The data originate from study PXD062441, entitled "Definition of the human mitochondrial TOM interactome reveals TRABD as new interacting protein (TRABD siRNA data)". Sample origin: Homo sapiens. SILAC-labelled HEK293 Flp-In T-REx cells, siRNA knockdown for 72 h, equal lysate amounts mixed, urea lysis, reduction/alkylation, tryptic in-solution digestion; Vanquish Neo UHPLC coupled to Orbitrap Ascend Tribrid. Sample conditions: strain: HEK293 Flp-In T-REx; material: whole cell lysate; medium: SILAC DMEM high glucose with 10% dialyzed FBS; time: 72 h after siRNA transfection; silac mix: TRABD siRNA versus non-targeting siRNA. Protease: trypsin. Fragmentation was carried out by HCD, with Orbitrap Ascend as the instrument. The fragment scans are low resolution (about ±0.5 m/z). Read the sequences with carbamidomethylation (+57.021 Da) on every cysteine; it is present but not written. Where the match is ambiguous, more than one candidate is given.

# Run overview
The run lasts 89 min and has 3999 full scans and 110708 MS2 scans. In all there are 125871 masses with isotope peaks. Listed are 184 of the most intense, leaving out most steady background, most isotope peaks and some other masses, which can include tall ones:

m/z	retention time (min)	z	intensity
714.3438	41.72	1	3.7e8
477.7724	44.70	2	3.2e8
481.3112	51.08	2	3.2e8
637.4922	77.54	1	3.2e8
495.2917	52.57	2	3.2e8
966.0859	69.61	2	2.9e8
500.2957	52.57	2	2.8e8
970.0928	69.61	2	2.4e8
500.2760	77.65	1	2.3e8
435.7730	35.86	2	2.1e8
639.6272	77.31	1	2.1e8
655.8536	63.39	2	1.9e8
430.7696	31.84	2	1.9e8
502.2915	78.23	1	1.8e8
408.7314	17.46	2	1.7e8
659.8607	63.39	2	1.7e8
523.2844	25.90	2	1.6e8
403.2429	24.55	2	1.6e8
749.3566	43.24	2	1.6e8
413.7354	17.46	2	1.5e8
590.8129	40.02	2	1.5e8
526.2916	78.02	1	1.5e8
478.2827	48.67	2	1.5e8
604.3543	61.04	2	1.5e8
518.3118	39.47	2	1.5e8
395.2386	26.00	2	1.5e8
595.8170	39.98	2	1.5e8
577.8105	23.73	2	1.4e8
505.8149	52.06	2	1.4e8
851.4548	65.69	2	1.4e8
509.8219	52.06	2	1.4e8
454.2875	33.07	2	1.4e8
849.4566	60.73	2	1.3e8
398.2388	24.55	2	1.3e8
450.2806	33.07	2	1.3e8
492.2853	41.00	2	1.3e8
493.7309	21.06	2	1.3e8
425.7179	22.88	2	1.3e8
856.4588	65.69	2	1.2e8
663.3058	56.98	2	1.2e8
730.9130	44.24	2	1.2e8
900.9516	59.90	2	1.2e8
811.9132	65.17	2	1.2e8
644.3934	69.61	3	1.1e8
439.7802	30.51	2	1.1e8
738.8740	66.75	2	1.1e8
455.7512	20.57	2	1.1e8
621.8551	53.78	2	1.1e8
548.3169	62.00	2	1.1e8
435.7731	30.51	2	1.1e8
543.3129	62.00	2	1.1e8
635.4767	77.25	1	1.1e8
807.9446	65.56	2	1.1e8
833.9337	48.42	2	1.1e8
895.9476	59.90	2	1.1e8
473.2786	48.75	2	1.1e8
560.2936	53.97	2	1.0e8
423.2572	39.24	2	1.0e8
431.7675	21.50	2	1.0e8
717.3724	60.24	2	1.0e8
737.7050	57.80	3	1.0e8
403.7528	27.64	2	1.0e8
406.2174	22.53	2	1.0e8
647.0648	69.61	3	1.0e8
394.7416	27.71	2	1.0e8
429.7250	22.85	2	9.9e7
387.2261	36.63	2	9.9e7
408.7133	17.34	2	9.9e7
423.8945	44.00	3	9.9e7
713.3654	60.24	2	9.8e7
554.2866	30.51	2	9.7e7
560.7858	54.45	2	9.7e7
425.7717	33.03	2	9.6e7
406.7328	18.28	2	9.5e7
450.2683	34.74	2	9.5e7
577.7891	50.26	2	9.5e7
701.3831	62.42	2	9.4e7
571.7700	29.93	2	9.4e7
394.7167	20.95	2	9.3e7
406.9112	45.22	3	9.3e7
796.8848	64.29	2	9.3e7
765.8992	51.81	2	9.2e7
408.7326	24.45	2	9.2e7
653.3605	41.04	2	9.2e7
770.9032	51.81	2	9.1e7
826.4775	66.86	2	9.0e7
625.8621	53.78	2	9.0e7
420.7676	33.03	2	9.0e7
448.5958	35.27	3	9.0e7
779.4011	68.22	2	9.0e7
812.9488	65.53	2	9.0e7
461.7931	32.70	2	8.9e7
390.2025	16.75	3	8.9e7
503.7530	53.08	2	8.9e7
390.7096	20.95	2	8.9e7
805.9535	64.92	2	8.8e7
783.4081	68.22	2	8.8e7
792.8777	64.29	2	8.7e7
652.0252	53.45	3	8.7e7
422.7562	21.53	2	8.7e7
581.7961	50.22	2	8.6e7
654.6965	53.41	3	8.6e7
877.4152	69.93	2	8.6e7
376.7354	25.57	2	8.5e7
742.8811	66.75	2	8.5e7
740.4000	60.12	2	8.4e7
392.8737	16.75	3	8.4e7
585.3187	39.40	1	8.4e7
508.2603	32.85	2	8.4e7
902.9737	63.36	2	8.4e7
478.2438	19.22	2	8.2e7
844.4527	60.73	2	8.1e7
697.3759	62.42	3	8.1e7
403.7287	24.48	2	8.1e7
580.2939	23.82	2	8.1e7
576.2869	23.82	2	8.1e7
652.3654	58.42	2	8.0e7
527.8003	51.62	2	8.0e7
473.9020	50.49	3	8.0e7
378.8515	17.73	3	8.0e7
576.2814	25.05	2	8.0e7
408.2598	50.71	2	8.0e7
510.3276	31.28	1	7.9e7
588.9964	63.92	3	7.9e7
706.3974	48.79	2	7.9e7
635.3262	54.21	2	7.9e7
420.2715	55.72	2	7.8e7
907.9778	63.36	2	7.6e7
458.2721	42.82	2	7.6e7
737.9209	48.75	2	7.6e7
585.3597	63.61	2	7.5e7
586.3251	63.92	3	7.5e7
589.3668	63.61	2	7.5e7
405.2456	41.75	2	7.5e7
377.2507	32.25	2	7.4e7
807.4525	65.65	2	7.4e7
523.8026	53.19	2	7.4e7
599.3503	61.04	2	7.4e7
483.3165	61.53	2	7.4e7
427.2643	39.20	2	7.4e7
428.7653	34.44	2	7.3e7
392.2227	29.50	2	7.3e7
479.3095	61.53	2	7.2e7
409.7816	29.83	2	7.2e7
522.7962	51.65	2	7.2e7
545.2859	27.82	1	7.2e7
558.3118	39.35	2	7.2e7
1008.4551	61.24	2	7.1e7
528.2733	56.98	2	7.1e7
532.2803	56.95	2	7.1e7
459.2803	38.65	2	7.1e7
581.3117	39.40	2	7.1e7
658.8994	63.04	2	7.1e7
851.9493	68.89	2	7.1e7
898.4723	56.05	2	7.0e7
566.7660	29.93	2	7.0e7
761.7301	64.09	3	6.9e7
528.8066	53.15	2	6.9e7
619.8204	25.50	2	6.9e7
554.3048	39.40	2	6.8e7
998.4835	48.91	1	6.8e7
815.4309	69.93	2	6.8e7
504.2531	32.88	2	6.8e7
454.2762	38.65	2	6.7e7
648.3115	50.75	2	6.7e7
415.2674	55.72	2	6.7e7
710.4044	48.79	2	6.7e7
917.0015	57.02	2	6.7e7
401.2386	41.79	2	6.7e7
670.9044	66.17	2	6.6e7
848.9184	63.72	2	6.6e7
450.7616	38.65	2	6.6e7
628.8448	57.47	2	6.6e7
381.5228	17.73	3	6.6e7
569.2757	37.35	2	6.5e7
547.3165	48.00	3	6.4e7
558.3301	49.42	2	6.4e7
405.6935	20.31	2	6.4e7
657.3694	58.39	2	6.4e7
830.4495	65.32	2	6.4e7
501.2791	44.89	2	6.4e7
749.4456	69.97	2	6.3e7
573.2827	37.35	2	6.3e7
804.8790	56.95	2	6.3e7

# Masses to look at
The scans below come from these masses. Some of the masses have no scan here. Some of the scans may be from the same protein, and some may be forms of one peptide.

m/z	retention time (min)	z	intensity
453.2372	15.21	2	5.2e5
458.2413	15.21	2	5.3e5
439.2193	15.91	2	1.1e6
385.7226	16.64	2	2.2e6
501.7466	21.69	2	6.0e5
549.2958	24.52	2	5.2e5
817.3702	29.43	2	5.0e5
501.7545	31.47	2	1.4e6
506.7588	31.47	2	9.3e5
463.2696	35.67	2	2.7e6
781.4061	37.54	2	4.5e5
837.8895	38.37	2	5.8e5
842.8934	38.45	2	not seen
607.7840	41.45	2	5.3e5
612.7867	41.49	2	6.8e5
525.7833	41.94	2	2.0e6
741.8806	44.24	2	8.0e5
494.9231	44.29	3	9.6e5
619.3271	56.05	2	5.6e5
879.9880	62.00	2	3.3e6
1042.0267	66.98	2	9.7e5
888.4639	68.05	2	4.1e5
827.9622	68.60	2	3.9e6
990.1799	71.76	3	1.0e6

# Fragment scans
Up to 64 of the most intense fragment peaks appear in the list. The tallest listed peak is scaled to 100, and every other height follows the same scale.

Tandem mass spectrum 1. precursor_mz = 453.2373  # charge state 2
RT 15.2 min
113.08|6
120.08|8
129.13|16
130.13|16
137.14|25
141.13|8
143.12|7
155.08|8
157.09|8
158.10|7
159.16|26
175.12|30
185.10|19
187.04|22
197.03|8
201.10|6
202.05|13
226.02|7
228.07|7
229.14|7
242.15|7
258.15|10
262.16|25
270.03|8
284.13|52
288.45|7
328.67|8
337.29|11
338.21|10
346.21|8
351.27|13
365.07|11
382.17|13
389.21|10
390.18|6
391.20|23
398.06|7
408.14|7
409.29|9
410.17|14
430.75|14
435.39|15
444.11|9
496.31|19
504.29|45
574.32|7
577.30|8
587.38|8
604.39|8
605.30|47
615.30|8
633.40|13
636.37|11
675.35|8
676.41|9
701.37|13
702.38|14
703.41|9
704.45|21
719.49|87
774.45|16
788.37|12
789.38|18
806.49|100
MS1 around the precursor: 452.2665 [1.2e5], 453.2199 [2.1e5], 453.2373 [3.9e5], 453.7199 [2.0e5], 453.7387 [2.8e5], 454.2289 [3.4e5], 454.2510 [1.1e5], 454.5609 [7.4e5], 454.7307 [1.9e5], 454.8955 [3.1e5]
Marked peaks:
| m/z | ion |
|---|---|
| 157.09 | y1-H2O |
| 159.16 | a2 |
| 175.12 | y1 |
| 187.04 | b2 |
| 262.16 | y2 |
| 284.13 | b3-NH3 |
| 391.20 | y3 |
| 444.11 | prec-H2O++ |
| 504.29 | y4 |
| 605.30 | y5 |
| 701.37 | y6-H2O |
| 702.38 | y6-NH3 |
| 719.49 | y6 |
| 788.37 | y7-H2O |
| 789.38 | y7-NH3 |
| 806.49 | y7 |
Candidate: VSNTLESR
Conf.: near certain, 99%
Protein: V-type proton ATPase subunit E 1 (ATP6V1E1, P36543) (or a close relative)

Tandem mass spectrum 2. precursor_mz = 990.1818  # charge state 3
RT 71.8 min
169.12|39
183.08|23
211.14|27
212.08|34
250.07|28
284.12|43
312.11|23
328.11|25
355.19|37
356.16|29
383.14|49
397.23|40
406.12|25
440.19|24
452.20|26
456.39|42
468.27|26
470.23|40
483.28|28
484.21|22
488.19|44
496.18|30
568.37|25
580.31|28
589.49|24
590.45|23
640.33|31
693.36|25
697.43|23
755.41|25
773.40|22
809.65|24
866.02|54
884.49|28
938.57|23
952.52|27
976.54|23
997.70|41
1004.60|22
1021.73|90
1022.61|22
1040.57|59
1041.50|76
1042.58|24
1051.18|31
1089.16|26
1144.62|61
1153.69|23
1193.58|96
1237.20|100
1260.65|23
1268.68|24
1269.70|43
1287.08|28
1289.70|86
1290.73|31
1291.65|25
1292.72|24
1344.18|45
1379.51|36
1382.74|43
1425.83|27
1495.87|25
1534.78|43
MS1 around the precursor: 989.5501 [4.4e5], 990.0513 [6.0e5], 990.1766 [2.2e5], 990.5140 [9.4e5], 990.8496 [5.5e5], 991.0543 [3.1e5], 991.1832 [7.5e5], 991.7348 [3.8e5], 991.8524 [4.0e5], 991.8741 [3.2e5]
Marked peaks:
| m/z | ion |
|---|---|
| 183.08 | a2 |
| 211.14 | b2 |
| 212.08 | y2 |
| 397.23 | b4 |
| 468.27 | a5 |
| 488.19 | y4 |
| 496.18 | b5 |
| 589.49 | y5 |
| 952.52 | y25+++ |
| 1193.58 | y20++ |
| 1237.20 | y21++ |
| 1287.08 | y22++ |
| 1289.70 | y11 |
| 1290.73 | y11 M+1 |
| 1344.18 | y23++ |
| 1379.51 | b24++ or y24++ |
| 1425.83 | y12 |
Candidate: LPADVSPINYSLCLK[Label:13C(6)15N(2)]PDLLDFTFEGK[Label:13C(6)15N(2)]
Conf.: very likely, 90%
Protein: Puromycin-sensitive aminopeptidase (NPEPPS, P55786)

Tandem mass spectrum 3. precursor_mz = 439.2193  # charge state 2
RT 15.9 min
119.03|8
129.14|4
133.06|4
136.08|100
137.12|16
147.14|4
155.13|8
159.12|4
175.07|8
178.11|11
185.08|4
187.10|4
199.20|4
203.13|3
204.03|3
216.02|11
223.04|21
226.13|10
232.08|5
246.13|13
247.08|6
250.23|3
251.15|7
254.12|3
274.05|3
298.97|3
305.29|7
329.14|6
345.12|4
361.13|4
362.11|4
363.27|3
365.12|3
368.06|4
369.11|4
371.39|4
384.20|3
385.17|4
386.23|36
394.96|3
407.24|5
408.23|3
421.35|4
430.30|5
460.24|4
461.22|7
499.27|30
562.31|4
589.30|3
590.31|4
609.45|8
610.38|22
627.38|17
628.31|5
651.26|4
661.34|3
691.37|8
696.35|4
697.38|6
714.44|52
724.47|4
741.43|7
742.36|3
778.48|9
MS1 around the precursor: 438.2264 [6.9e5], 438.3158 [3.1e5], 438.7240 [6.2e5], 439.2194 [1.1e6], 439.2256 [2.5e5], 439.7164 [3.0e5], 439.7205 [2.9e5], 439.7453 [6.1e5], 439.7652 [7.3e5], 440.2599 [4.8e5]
Marked peaks:
| m/z | ion |
|---|---|
| 155.13 | y1 |
| 223.04 | a2 |
| 226.13 | y2 |
| 251.15 | b2 |
| 361.13 | b3-H2O |
| 386.23 | y3 |
| 499.27 | y4 |
| 610.38 | y5-NH3 |
| 627.38 | y5 |
| 628.31 | y5 M+1 |
| 696.35 | y6-H2O |
| 697.38 | y6-NH3 |
| 714.44 | y6 |
Candidate: YSQICAK[Label:13C(6)15N(2)]
Conf.: near certain, 99%
Protein: ATP synthase subunit epsilon-like protein, mitochondrial (ATP5F1EP2, Q5VTU8) (or a close relative)

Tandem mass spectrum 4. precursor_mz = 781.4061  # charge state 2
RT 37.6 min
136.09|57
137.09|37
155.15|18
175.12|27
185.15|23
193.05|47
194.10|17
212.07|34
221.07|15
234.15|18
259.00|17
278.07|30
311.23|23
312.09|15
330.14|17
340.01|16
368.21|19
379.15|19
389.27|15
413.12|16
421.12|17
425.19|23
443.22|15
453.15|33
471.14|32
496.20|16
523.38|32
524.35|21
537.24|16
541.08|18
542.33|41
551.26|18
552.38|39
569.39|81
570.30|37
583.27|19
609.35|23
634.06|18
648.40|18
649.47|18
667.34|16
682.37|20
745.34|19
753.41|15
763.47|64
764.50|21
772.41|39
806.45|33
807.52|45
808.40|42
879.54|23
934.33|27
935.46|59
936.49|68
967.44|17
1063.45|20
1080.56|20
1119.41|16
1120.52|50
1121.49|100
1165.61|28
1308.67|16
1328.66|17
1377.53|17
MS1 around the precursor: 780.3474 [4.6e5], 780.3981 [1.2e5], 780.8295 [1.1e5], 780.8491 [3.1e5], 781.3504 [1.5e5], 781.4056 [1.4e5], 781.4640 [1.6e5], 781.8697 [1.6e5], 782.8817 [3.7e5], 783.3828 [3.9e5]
Marked peaks:
| m/z | ion |
|---|---|
| 136.09 | immonium Y |
| 155.15 | y1 |
| 234.15 | b2 |
| 379.15 | b3-H2O |
| 583.27 | y10++ |
| 609.35 | b5 |
| 772.41 | prec-H2O++ |
| 967.44 | b8 |
| 1063.45 | b9-NH3 |
| 1080.56 | b9 |
| 1165.61 | y10 |
| 1308.67 | b11 |
| 1328.66 | y11 |
Candidate: K[Label:13C(6)15N(2)]PYPDDENLVEVK[Label:13C(6)15N(2)]
Conf.: near certain, 99%
Protein: Puromycin-sensitive aminopeptidase (NPEPPS, P55786) (or a close relative)

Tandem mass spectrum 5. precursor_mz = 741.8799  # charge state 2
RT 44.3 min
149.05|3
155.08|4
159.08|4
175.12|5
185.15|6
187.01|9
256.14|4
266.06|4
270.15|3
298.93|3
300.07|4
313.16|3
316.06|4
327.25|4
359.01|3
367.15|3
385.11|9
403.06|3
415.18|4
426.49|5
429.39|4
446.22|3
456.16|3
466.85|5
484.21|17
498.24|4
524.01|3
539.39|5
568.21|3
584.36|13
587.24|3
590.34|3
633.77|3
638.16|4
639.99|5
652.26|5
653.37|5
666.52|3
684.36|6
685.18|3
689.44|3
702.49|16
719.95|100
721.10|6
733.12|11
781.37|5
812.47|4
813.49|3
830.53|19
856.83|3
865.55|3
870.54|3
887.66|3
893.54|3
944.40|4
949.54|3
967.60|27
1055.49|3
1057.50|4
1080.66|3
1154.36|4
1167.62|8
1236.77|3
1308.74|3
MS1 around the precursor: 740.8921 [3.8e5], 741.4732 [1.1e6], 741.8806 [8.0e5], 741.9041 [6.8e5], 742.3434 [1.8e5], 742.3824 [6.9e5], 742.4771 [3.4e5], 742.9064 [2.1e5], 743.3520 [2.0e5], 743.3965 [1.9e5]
Marked peaks:
| m/z | ion |
|---|---|
| 159.08 | a2 |
| 185.15 | y1 |
| 187.01 | b2 |
| 313.16 | y2 |
| 316.06 | b3 |
| 385.11 | b4-H2O |
| 403.06 | b4 |
| 484.21 | y7++ |
| 498.24 | b5-H2O |
| 539.39 | y4 |
| 584.36 | y9++ |
| 653.37 | b6 |
| 702.49 | y5 |
| 733.12 | prec-H2O++ |
| 781.37 | b7 |
| 812.47 | y6-H2O |
| 830.53 | y6 |
| 944.40 | b8 |
| 949.54 | y7-H2O |
| 967.60 | y7 |
| 1057.50 | b9 |
| 1080.66 | y8 |
| 1167.62 | y9 |
Candidate: DAESIHQYLLQR[Label:13C(6)15N(4)]
Conf.: near certain, 99%
Protein: Puromycin-sensitive aminopeptidase (NPEPPS, P55786)

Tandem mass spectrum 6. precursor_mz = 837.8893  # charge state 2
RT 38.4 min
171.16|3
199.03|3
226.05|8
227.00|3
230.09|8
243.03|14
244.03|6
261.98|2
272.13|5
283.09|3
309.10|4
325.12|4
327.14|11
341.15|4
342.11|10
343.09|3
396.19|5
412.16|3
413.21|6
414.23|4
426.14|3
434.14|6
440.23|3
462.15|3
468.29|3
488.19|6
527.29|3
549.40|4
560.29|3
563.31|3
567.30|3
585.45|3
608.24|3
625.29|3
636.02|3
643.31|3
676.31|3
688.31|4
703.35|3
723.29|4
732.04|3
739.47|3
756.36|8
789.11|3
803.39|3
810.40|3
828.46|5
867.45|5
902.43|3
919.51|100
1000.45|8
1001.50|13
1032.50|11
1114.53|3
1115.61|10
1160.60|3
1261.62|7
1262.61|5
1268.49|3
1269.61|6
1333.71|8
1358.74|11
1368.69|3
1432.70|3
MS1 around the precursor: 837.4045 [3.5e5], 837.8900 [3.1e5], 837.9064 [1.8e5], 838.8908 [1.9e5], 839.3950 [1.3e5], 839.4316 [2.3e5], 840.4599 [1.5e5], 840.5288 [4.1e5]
Marked peaks:
| m/z | ion |
|---|---|
| 230.09 | b2 |
| 396.19 | b4-H2O |
| 434.14 | y3 |
| 625.29 | b6-H2O |
| 643.31 | b6 |
| 723.29 | y6 |
| 756.36 | b7 |
| 902.43 | y8-NH3 |
| 919.51 | y8 |
| 1032.50 | y9 |
| 1160.60 | y10 |
| 1261.62 | y11 |
| 1262.61 | y11 M+1 |
| 1358.74 | y12 |
Candidate: NDSPTQIPVSSDVCR
Conf.: near certain, 99%
Protein: TBC1 domain family member 15 (TBC1D15, Q8TC07)

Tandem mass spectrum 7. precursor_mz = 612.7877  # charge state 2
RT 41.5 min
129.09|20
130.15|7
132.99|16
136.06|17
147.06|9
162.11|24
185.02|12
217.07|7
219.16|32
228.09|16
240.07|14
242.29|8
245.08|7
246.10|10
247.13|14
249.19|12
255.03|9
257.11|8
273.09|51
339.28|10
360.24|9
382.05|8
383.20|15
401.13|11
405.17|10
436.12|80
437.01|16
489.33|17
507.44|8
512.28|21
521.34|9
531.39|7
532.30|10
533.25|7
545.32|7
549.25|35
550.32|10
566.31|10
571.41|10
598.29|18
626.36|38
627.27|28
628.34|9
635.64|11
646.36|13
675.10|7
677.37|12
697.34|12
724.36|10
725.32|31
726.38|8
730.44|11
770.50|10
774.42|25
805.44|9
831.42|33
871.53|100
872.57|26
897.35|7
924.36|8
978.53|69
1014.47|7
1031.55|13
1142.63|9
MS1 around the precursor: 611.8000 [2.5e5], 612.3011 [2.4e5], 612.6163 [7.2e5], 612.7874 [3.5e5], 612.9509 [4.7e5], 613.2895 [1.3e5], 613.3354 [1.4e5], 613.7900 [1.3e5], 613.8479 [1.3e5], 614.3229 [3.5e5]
Marked peaks:
| m/z | ion |
|---|---|
| 185.02 | y1 |
| 219.16 | a2 |
| 247.13 | b2 |
| 383.20 | y3-H2O |
| 401.13 | y3 |
| 532.30 | y4 |
| 646.36 | y5 |
| 774.42 | y6 |
| 831.42 | y7 |
| 978.53 | y8 |
Candidate: FVFGQNMSER[Label:13C(6)15N(4)]
Conf.: near certain, 99%
Protein: Ran-binding protein 3 (RANBP3, Q9H6Z4)

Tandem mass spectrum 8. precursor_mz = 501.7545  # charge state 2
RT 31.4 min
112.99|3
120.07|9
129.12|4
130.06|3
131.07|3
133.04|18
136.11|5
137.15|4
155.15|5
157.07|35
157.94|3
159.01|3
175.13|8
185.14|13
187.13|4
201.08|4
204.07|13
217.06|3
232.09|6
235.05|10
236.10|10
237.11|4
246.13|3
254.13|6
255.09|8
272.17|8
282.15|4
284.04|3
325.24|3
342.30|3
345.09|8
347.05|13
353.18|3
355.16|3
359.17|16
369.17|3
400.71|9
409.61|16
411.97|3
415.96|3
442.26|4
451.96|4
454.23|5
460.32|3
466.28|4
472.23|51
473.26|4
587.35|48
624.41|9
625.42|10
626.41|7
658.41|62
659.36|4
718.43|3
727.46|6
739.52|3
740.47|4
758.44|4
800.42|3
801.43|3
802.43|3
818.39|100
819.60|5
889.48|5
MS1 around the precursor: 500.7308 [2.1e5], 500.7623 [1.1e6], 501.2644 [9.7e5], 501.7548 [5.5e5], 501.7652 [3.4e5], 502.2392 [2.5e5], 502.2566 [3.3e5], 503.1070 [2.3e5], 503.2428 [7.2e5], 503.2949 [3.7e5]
Marked peaks:
| m/z | ion |
|---|---|
| 157.07 | a2 or y1-H2O |
| 175.13 | y1 |
| 185.14 | b2 |
| 254.13 | y2-H2O |
| 255.09 | y2-NH3 |
| 272.17 | y2 |
| 345.09 | b3 |
| 359.17 | y3 |
| 400.71 | y7-H2O++ |
| 409.61 | y7++ |
| 454.23 | y4-H2O |
| 466.28 | y8++ |
| 472.23 | y4 |
| 473.26 | y4 M+1 |
| 587.35 | y5 |
| 658.41 | y6 |
| 659.36 | y6 M+1 |
| 818.39 | y7 |
Candidate: ALCADLSPR
Conf.: near certain, 99%
Protein: Xaa-Pro aminopeptidase 1 (XPNPEP1, Q9NQW7)

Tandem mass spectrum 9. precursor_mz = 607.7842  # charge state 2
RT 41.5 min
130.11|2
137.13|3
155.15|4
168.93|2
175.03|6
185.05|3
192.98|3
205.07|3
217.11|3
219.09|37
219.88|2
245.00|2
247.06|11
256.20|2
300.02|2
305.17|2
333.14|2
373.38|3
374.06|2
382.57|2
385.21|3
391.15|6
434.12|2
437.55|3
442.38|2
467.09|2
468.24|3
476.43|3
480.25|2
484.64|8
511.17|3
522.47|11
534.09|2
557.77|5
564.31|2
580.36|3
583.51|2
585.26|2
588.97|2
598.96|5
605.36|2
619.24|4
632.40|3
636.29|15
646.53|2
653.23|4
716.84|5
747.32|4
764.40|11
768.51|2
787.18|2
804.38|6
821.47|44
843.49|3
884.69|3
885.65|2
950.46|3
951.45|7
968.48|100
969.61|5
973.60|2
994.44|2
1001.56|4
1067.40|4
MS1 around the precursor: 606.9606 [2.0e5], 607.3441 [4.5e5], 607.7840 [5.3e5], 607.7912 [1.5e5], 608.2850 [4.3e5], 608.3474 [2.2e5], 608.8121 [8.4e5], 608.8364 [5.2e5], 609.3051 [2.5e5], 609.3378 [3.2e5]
Relative to scan 7, the neutral mass is about 10.01 Da lighter. Recurring here: scan 7's b2. Shifted by that mass: that scan's y1 to 175.03, y3 to 391.15, y4 to 522.47, y5 to 636.29, y6 to 764.40.
Marked peaks:
| m/z | ion |
|---|---|
| 175.03 | y1 |
| 219.09 | a2 |
| 247.06 | b2 |
| 391.15 | y3 |
| 484.64 | y8++ |
| 522.47 | y4 |
| 619.24 | y5-NH3 |
| 636.29 | y5 |
| 747.32 | y6-NH3 |
| 764.40 | y6 |
| 804.38 | y7-NH3 |
| 821.47 | y7 |
| 950.46 | y8-H2O |
| 951.45 | y8-NH3 |
| 968.48 | y8 |
| 969.61 | y8 M+1 |
| 1067.40 | y9 |
Candidate: FVFGQNMSER
Conf.: near certain, 99%
Protein: Ran-binding protein 3 (RANBP3, Q9H6Z4)

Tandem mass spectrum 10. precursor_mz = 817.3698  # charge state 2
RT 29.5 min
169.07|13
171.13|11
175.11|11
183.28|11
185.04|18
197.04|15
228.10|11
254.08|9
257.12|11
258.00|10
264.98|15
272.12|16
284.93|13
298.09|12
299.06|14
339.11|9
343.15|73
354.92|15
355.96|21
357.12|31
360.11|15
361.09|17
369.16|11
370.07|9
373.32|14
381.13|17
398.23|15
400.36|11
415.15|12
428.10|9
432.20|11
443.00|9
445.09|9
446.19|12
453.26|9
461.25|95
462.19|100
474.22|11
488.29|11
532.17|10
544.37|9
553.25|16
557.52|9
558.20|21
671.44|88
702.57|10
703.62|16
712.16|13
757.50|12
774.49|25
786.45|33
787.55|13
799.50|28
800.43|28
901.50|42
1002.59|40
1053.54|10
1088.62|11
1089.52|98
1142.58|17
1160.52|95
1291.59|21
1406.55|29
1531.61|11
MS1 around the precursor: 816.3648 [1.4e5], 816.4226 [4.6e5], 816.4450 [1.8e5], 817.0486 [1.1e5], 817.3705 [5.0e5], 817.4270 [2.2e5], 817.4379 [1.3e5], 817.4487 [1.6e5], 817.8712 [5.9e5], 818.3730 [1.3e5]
Marked peaks:
| m/z | ion |
|---|---|
| 185.04 | y1 |
| 228.10 | b2 |
| 254.08 | y2-H2O |
| 272.12 | y2 |
| 343.15 | b3 |
| 400.36 | y3 |
| 446.19 | a4 |
| 474.22 | b4 |
| 671.44 | y6 |
| 786.45 | y7 |
| 787.55 | y7 M+1 |
| 901.50 | y8 |
| 1002.59 | y9 |
| 1089.52 | y10 |
| 1142.58 | y11-H2O |
| 1160.52 | y11 |
| 1291.59 | y12 |
| 1406.55 | y13 |
Candidate: LNDMASTDDGTLQSR[Label:13C(6)15N(4)]
Conf.: near certain, 99%
Protein: Ran-binding protein 3 (RANBP3, Q9H6Z4)

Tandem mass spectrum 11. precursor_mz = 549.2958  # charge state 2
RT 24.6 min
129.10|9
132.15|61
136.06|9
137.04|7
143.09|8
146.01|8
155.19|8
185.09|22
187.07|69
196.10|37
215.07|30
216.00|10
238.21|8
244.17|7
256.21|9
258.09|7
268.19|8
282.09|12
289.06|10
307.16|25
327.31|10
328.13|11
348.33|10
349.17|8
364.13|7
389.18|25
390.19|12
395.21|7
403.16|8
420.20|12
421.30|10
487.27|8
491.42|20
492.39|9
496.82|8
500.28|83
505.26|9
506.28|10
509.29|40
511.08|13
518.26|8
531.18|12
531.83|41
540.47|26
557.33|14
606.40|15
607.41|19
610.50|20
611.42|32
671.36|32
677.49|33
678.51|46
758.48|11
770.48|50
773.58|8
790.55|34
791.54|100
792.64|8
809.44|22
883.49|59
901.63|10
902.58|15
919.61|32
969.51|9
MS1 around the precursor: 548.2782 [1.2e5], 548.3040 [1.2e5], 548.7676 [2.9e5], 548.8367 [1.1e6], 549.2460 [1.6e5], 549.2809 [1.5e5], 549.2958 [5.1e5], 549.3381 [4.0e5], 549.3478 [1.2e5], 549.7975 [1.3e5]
Marked peaks:
| m/z | ion |
|---|---|
| 155.19 | y1 |
| 187.07 | a2 |
| 215.07 | b2 |
| 328.13 | b3 |
| 540.47 | prec-H2O++ |
| 557.33 | y4 |
| 671.36 | y5 |
| 770.48 | y6 |
| 883.49 | y7 |
Candidate: TLLVNCQNK[Label:13C(6)15N(2)]
Conf.: near certain, 99%
Protein: TBC1 domain family member 15 (TBC1D15, Q8TC07)

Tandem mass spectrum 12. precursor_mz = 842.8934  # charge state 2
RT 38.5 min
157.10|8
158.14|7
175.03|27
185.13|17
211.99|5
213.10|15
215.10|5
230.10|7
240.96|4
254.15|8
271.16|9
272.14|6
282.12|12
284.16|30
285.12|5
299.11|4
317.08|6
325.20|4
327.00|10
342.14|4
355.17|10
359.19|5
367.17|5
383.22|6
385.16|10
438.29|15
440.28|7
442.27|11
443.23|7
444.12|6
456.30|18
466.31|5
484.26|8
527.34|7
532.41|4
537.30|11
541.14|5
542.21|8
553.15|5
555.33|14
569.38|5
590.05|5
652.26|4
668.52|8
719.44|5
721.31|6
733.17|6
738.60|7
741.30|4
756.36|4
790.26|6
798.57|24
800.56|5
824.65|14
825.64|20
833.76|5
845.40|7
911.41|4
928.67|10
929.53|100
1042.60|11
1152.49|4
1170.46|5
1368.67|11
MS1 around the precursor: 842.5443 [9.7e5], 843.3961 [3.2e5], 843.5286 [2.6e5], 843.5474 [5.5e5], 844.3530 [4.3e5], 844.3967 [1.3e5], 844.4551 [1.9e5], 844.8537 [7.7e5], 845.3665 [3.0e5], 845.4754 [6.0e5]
Compared with scan 6, the neutral mass is about 10.01 Da heavier. The peaks in common include scan 6's b2 and b7. Moved by the same mass: scan 6's y6 to 733.17, y8 to 929.53, y9 to 1042.60, y10 to 1170.46, y12 to 1368.67.
Marked peaks:
| m/z | ion |
|---|---|
| 185.13 | y1 |
| 211.99 | b2-H2O |
| 213.10 | b2-NH3 |
| 230.10 | b2 |
| 299.11 | b3-H2O |
| 317.08 | b3 |
| 327.00 | y2-H2O |
| 456.30 | y8-H2O++ |
| 542.21 | y4-NH3 |
| 733.17 | y6 |
| 756.36 | b7 |
| 911.41 | y8-H2O |
| 929.53 | y8 |
| 1042.60 | y9 |
| 1152.49 | y10-H2O |
| 1170.46 | y10 |
| 1368.67 | y12 |
Candidate: NDSPTQIPVSSDVCR[Label:13C(6)15N(4)]
Conf.: near certain, 99%
Protein: TBC1 domain family member 15 (TBC1D15, Q8TC07)

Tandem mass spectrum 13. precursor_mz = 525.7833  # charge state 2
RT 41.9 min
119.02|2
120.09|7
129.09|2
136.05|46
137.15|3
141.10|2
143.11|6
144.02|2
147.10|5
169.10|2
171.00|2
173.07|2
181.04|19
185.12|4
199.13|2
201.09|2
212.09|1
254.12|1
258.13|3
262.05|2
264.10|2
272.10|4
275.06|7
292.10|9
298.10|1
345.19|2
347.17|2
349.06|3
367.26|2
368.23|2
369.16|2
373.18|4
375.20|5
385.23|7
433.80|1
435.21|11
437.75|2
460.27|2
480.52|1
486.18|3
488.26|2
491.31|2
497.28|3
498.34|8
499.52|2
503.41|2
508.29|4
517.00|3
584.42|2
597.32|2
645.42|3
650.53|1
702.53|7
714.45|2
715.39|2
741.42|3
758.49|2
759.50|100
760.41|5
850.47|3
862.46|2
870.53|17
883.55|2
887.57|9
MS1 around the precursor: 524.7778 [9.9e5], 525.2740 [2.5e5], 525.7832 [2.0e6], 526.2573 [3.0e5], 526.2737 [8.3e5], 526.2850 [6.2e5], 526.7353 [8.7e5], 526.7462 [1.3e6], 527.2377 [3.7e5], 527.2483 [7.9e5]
Marked peaks:
| m/z | ion |
|---|---|
| 120.09 | immonium F |
| 185.12 | y1 |
| 272.10 | y2 |
| 275.06 | b2-NH3 |
| 292.10 | b2 |
| 349.06 | b3 |
| 367.26 | y3-H2O |
| 385.23 | y3 |
| 435.21 | y8-H2O++ |
| 498.34 | y4 |
| 499.52 | y4 M+1 |
| 645.42 | y5 |
| 702.53 | y6 |
| 741.42 | y7-H2O |
| 759.50 | y7 |
| 760.41 | y7 M+1 |
| 870.53 | y8-NH3 |
| 887.57 | y8 |
Candidate: YQGGFLISR[Label:13C(6)15N(4)]
Conf.: near certain, 99%
Protein: Puromycin-sensitive aminopeptidase (NPEPPS, P55786)

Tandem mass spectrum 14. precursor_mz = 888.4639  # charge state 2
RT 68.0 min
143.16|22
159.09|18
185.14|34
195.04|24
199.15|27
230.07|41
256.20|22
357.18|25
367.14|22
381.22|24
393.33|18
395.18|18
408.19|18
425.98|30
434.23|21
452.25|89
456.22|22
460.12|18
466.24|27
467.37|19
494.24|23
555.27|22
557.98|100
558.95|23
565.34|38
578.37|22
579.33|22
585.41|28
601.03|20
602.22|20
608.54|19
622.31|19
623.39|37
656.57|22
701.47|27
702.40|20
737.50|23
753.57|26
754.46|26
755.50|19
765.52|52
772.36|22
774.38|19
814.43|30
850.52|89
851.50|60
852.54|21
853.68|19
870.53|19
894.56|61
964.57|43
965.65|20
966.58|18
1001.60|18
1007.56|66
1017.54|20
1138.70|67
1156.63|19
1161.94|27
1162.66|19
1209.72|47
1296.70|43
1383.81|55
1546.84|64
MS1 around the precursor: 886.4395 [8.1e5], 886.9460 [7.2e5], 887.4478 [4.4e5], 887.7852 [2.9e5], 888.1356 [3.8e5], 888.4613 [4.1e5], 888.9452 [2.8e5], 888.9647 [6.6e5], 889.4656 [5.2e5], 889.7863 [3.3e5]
Marked peaks:
| m/z | ion |
|---|---|
| 185.14 | y1 |
| 230.07 | b2 |
| 393.33 | b3 |
| 434.23 | y4-H2O |
| 452.25 | y4 |
| 565.34 | y5 |
| 765.52 | y7 |
| 774.38 | y14++ |
| 894.56 | y8 |
| 1007.56 | y9 |
| 1138.70 | y10 |
| 1209.72 | y11 |
| 1296.70 | y12 |
| 1383.81 | y13 |
| 1546.84 | y14 |
Candidate: TQYSSAMLESLLPGIR[Label:13C(6)15N(4)]
Conf.: near certain, 99%
Protein: Puromycin-sensitive aminopeptidase (NPEPPS, P55786)

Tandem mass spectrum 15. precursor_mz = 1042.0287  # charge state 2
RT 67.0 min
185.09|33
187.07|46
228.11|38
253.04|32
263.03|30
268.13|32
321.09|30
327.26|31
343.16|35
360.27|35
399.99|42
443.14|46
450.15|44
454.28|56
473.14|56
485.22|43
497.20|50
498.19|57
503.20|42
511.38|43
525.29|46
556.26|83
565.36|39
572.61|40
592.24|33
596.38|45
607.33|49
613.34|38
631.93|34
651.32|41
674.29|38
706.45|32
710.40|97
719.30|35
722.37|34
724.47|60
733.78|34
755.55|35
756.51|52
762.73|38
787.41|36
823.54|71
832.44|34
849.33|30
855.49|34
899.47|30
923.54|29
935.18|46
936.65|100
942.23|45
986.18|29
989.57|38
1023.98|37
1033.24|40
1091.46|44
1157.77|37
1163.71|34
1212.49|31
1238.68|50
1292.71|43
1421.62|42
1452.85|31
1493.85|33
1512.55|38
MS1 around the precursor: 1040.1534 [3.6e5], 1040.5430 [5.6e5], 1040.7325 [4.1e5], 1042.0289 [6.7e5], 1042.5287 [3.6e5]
Marked peaks:
| m/z | ion |
|---|---|
| 187.07 | a2 |
| 268.13 | y2 |
| 343.16 | b3 |
| 454.28 | y3 |
| 525.29 | y4 |
| 596.38 | y5 |
| 710.40 | y6 |
| 823.54 | y7 |
| 935.18 | y15++ |
| 936.65 | y8 |
| 1033.24 | prec-H2O++ |
| 1163.71 | y10 |
| 1292.71 | y11 |
| 1452.85 | y12 |
Candidate: TIQQCCENILLNAAWLK[Label:13C(6)15N(2)]
Conf.: near certain, 99%
Protein: Puromycin-sensitive aminopeptidase (NPEPPS, P55786)

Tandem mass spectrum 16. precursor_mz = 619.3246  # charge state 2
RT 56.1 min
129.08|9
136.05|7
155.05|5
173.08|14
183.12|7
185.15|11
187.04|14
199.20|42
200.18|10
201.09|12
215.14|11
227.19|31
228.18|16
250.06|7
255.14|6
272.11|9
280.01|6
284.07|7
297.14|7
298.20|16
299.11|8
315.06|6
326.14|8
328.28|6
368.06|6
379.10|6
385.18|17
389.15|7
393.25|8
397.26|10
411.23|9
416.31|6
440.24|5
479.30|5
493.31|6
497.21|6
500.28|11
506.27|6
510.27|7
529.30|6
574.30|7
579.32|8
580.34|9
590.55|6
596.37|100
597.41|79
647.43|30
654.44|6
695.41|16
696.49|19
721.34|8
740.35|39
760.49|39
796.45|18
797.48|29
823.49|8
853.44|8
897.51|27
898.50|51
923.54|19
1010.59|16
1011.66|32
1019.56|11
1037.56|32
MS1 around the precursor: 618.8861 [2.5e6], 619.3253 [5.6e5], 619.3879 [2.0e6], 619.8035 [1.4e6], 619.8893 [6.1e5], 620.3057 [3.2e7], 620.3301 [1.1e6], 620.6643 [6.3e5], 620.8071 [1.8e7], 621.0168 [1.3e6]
Marked peaks:
| m/z | ion |
|---|---|
| 136.05 | immonium Y |
| 173.08 | a2 |
| 183.12 | b2-H2O |
| 185.15 | y1 |
| 201.09 | b2 |
| 297.14 | b3-H2O |
| 298.20 | y2 or b3-NH3 |
| 385.18 | y3 |
| 500.28 | y4 |
| 510.27 | y8-H2O++ |
| 574.30 | b5-NH3 |
| 647.43 | y5 |
| 721.34 | b6-NH3 |
| 760.49 | y6 |
| 853.44 | b7 |
| 923.54 | y7 |
| 1019.56 | y8-H2O |
| 1037.56 | y8 |
Candidate: VTNYIFDSLR[Label:13C(6)15N(4)]
Conf.: near certain, 99%
Protein: TBC1 domain family member 15 (TBC1D15, Q8TC07)

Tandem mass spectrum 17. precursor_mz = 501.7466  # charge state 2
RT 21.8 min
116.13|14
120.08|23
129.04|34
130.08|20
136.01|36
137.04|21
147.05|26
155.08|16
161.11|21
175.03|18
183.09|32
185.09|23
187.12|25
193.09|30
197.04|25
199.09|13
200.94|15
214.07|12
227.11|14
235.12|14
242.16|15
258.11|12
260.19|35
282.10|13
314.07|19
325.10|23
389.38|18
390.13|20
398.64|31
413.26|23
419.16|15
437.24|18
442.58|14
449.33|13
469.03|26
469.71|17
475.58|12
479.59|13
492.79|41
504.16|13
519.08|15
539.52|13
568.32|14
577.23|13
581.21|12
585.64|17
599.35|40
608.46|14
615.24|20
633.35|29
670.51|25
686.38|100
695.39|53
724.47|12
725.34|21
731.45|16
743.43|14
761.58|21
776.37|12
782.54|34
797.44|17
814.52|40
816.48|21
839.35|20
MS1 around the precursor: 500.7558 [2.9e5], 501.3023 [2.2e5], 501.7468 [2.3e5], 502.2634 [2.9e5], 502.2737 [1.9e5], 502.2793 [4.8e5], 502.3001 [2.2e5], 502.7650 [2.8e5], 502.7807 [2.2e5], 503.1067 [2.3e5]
Marked peaks:
| m/z | ion |
|---|---|
| 161.11 | a2 |
| 185.09 | y1 |
| 314.07 | y2 |
| 413.26 | y3 |
| 492.79 | prec-H2O++ |
| 599.35 | y4 |
| 686.38 | y5 |
| 797.44 | y6-NH3 |
| 814.52 | y6 |
Candidate: TSQSWVER[Label:13C(6)15N(4)]
Conf.: near certain, 99%
Protein: Ran-binding protein 3 (RANBP3, Q9H6Z4)

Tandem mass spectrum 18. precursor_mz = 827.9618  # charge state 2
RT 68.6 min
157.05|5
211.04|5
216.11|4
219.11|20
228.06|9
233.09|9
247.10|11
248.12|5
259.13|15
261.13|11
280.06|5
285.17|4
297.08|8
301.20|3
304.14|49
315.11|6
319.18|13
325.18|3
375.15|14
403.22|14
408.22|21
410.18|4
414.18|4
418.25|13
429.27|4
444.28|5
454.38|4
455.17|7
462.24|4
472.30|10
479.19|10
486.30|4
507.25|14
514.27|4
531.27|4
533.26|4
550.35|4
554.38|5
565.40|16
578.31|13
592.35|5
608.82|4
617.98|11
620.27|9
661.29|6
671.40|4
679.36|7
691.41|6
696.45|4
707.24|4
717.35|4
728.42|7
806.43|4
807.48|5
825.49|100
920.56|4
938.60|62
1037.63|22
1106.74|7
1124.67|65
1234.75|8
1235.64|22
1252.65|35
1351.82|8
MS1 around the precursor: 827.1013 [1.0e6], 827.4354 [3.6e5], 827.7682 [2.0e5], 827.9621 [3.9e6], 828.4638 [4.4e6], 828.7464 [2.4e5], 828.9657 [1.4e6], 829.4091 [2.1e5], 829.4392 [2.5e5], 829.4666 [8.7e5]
Marked peaks:
| m/z | ion |
|---|---|
| 157.05 | b2 |
| 248.12 | y2 |
| 301.20 | y3-H2O |
| 304.14 | b3 |
| 319.18 | y3 |
| 375.15 | a4 |
| 403.22 | b4 |
| 418.25 | y4 |
| 514.27 | b5-NH3 |
| 531.27 | b5 |
| 565.40 | y5 |
| 617.98 | y11-H2O++ |
| 717.35 | b7 |
| 728.42 | y6 |
| 807.48 | y7-H2O |
| 825.49 | y7 |
| 920.56 | y8-H2O |
| 938.60 | y8 |
| 1037.63 | y9 |
| 1106.74 | y10-H2O |
| 1124.67 | y10 |
| 1234.75 | y11-H2O |
| 1235.64 | y11-NH3 |
| 1252.65 | y11 |
| 1351.82 | y12 |
Candidate: GVFVQSVLPYFVATK
Conf.: near certain, 99%
Protein: Very-long-chain 3-oxoacyl-CoA reductase (HSD17B12, Q53GQ0)

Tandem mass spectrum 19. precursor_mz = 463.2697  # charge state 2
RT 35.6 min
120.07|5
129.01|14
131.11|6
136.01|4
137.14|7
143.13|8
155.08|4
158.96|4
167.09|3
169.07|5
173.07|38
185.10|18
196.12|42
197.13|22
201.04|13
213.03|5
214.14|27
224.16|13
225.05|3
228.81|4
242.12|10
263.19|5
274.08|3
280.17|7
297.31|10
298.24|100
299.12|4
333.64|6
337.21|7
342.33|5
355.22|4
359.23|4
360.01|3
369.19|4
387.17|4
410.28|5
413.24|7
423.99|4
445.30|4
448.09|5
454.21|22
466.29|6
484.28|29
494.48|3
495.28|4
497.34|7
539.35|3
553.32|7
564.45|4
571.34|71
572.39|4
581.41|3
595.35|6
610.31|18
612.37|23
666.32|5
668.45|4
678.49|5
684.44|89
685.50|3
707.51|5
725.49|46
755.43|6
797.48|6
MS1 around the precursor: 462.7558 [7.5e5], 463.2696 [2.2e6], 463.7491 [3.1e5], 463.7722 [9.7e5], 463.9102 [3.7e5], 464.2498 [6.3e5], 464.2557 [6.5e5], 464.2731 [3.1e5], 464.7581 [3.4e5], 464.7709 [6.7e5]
Marked peaks:
| m/z | ion |
|---|---|
| 167.09 | y1-H2O |
| 185.10 | y1 |
| 214.14 | a2 |
| 224.16 | b2-H2O |
| 242.12 | b2 |
| 280.17 | y2-H2O |
| 298.24 | y2 |
| 337.21 | b3-H2O |
| 355.22 | b3 |
| 413.24 | y3 |
| 454.21 | prec-H2O++ |
| 466.29 | y4-H2O |
| 484.28 | y4 |
| 495.28 | b5-H2O |
| 553.32 | y5-H2O |
| 571.34 | y5 |
| 572.39 | y5 M+1 |
| 610.31 | b6-H2O |
| 666.32 | y6-H2O |
| 684.44 | y6 |
| 685.50 | y6 M+1 |
| 797.48 | y7 |
Candidate: QILSADLR[Label:13C(6)15N(4)]
Conf.: near certain, 99%
Protein: Puromycin-sensitive aminopeptidase (NPEPPS, P55786)

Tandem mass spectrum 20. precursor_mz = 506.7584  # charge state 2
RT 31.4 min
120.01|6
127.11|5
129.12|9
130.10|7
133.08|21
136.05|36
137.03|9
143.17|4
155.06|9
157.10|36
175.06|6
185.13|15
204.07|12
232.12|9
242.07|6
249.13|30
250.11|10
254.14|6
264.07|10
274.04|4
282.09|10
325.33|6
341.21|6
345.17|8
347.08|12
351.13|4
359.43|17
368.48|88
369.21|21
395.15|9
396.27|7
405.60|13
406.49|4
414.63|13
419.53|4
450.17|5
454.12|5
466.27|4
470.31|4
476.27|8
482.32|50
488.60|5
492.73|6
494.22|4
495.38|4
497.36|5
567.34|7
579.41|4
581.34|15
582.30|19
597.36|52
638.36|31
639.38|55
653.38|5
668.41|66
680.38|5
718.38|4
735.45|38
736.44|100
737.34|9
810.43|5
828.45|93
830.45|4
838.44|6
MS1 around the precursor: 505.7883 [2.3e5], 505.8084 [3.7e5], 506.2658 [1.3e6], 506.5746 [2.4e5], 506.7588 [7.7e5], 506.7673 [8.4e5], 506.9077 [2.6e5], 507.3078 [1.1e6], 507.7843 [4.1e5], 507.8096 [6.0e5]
Relative to scan 8, this peptide measures about 10.01 Da heavier. The peaks in common include that scan's b3. Moved by the same mass: that scan's y2 to 282.09, y3 to 369.21, y4 to 482.32, y5 to 597.36, y6 to 668.41.
Marked peaks:
| m/z | ion |
|---|---|
| 157.10 | a2 |
| 185.13 | y1 or b2 |
| 282.09 | y2 |
| 345.17 | b3 |
| 351.13 | y3-H2O |
| 369.21 | y3 |
| 414.63 | y7++ |
| 482.32 | y4 |
| 579.41 | y5-H2O |
| 597.36 | y5 |
| 668.41 | y6 |
| 828.45 | y7 |
Candidate: ALCADLSPR[Label:13C(6)15N(4)]
Conf.: near certain, 99%
Protein: Xaa-Pro aminopeptidase 1 (XPNPEP1, Q9NQW7)

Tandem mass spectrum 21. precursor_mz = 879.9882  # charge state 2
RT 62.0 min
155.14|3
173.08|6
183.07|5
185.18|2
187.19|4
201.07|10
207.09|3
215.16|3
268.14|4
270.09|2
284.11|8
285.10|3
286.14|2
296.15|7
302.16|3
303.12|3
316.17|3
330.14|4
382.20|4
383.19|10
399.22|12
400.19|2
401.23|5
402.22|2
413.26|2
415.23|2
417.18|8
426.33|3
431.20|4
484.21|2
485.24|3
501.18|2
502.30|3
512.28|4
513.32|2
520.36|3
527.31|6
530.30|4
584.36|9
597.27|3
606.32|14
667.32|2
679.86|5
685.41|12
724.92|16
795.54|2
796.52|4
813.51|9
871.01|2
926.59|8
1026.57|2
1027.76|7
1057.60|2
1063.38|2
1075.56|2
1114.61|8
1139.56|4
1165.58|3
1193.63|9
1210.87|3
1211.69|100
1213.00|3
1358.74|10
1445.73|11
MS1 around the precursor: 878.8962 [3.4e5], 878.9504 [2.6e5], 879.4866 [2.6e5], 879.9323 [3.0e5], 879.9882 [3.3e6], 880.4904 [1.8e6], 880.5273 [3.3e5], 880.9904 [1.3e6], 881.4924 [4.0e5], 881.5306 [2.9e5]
Marked peaks:
| m/z | ion |
|---|---|
| 155.14 | y1 |
| 173.08 | a2 |
| 183.07 | b2-H2O |
| 201.07 | b2 |
| 268.14 | y2 |
| 296.15 | b3-H2O |
| 383.19 | b4-H2O |
| 401.23 | b4 |
| 426.33 | y4 |
| 520.36 | a5 |
| 527.31 | y5 |
| 530.30 | b5-H2O |
| 584.36 | y6 |
| 606.32 | y12++ |
| 667.32 | y7-H2O |
| 679.86 | y13++ |
| 685.41 | y7 |
| 795.54 | y8-H2O |
| 796.52 | y8-NH3 |
| 813.51 | y8 |
| 926.59 | y9 |
| 1057.60 | b10-NH3 |
| 1114.61 | y11 |
| 1193.63 | y12-H2O |
| 1211.69 | y12 |
| 1358.74 | y13 |
| 1445.73 | y14 |
Candidate: VTLSFPSTLQTGTGTLK[Label:13C(6)15N(2)]
Conf.: near certain, 99%
Protein: Puromycin-sensitive aminopeptidase (NPEPPS, P55786) (or a close relative)

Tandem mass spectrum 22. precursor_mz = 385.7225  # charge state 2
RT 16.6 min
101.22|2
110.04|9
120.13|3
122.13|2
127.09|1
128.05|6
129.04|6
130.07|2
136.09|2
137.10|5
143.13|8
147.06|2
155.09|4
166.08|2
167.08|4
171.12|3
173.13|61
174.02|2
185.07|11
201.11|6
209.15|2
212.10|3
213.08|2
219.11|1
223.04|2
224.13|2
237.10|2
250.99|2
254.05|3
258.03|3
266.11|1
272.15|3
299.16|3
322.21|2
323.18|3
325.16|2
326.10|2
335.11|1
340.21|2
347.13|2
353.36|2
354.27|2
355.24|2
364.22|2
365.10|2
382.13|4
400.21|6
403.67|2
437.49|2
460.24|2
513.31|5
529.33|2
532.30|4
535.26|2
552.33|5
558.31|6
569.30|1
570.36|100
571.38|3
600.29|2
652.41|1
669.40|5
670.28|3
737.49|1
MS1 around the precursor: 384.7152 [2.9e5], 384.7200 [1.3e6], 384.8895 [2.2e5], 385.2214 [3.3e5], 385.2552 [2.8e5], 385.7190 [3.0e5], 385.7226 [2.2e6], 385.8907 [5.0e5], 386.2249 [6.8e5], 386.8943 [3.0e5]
Marked peaks:
| m/z | ion |
|---|---|
| 167.08 | y1-H2O |
| 173.13 | a2 |
| 185.07 | y1 |
| 201.11 | b2 |
| 254.05 | y2-H2O |
| 272.15 | y2 |
| 382.13 | y3-H2O |
| 400.21 | y3 |
| 513.31 | y4 |
| 552.33 | y5-H2O |
| 558.31 | a6 |
| 570.36 | y5 |
| 571.38 | y5 M+1 |
| 669.40 | y6 |
| 670.28 | y6 M+1 |
Candidate: TVGLQSR[Label:13C(6)15N(4)]
Conf.: near certain, 99%
Protein: Very-long-chain 3-oxoacyl-CoA reductase (HSD17B12, Q53GQ0)

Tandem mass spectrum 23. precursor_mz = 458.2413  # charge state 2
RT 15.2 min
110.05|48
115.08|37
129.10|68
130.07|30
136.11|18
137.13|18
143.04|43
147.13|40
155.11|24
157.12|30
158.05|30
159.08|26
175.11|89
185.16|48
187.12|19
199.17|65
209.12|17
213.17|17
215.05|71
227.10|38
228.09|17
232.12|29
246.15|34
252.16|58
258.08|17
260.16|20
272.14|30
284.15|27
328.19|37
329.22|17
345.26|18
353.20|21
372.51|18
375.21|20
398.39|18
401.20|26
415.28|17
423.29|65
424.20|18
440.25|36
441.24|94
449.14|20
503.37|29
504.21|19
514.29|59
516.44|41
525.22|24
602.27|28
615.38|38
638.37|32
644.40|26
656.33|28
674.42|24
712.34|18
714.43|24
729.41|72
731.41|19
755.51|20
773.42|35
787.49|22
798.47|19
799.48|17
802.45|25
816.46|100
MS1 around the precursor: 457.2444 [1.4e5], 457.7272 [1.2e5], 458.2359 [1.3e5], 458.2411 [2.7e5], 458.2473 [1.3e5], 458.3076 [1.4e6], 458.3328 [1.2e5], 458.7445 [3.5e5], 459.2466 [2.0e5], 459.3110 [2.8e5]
Relative to scan 1, this peptide measures about 10.01 Da heavier. Shared peaks include scan 1's b2. Moved by the same mass: scan 1's y1 to 185.16, y2 to 272.14, y3 to 401.20, y4 to 514.29, y5 to 615.38.
Marked peaks:
| m/z | ion |
|---|---|
| 185.16 | y1 |
| 187.12 | b2 |
| 272.14 | y2 |
| 284.15 | b3-NH3 |
| 401.20 | y3 |
| 449.14 | prec-H2O++ |
| 514.29 | y4 |
| 615.38 | y5 |
| 644.40 | b6 |
| 712.34 | y6-NH3 |
| 714.43 | b7-NH3 |
| 729.41 | y6 |
| 731.41 | b7 |
| 798.47 | y7-H2O |
| 816.46 | y7 |
Candidate: VSNTLESR[Label:13C(6)15N(4)]
Conf.: near certain, 99%
Protein: V-type proton ATPase subunit E 1 (ATP6V1E1, P36543) (or a close relative)

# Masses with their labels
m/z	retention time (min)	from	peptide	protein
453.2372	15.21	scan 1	VSNTLESR	ATP6V1E1 (or a close relative)
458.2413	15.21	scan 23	VSNTLESR[Label:13C(6)15N(4)]	ATP6V1E1 (or a close relative)
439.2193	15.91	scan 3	YSQICAK[Label:13C(6)15N(2)]	ATP5F1EP2 (or a close relative)
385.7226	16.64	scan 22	TVGLQSR[Label:13C(6)15N(4)]	HSD17B12
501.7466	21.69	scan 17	TSQSWVER[Label:13C(6)15N(4)]	RANBP3
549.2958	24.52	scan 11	TLLVNCQNK[Label:13C(6)15N(2)]	TBC1D15
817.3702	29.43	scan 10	LNDMASTDDGTLQSR[Label:13C(6)15N(4)]	RANBP3
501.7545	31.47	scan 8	ALCADLSPR	XPNPEP1
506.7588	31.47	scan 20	ALCADLSPR[Label:13C(6)15N(4)]	XPNPEP1
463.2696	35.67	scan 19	QILSADLR[Label:13C(6)15N(4)]	NPEPPS
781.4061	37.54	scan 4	K[Label:13C(6)15N(2)]PYPDDENLVEVK[Label:13C(6)15N(2)]	NPEPPS (or a close relative)
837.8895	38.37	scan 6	NDSPTQIPVSSDVCR	TBC1D15
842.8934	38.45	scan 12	NDSPTQIPVSSDVCR[Label:13C(6)15N(4)]	TBC1D15
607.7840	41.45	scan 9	FVFGQNMSER	RANBP3
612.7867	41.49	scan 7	FVFGQNMSER[Label:13C(6)15N(4)]	RANBP3
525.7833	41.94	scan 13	YQGGFLISR[Label:13C(6)15N(4)]	NPEPPS
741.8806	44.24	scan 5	DAESIHQYLLQR[Label:13C(6)15N(4)]	NPEPPS
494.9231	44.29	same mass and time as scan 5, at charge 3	DAESIHQYLLQR[Label:13C(6)15N(4)]	NPEPPS
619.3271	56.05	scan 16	VTNYIFDSLR[Label:13C(6)15N(4)]	TBC1D15
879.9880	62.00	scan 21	VTLSFPSTLQTGTGTLK[Label:13C(6)15N(2)]	NPEPPS (or a close relative)
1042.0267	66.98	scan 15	TIQQCCENILLNAAWLK[Label:13C(6)15N(2)]	NPEPPS
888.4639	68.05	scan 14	TQYSSAMLESLLPGIR[Label:13C(6)15N(4)]	NPEPPS
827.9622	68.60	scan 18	GVFVQSVLPYFVATK	HSD17B12
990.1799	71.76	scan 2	LPADVSPINYSLCLK[Label:13C(6)15N(2)]PDLLDFTFEGK[Label:13C(6)15N(2)]	NPEPPS

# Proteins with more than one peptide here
- Scans 2, 4, 5, 13, 14, 15, 19 and 21: 8 peptides of Puromycin-sensitive aminopeptidase (NPEPPS, P55786). These scans cover residues 54-79, 129-145, 222-234, 591-606, 737-744, 842-850, 883-899 and 901-912 of its 919 residues. 2 of the peptides could also come from a close relative.
- Scans 6, 11, 12 and 16: 3 peptides of TBC1 domain family member 15 (TBC1D15, Q8TC07). These scans cover residues 192-200, 253-262 and 673-687 of its 691 residues.
- Scans 7, 9, 10 and 17: 3 peptides of Ran-binding protein 3 (RANBP3, Q9H6Z4). These scans cover residues 321-330, 414-421 and 428-442 of its 567 residues.
- Scans 18 and 22: 2 peptides of Very-long-chain 3-oxoacyl-CoA reductase (HSD17B12, Q53GQ0). These scans cover residues 224-238 and 262-268 of its 312 residues.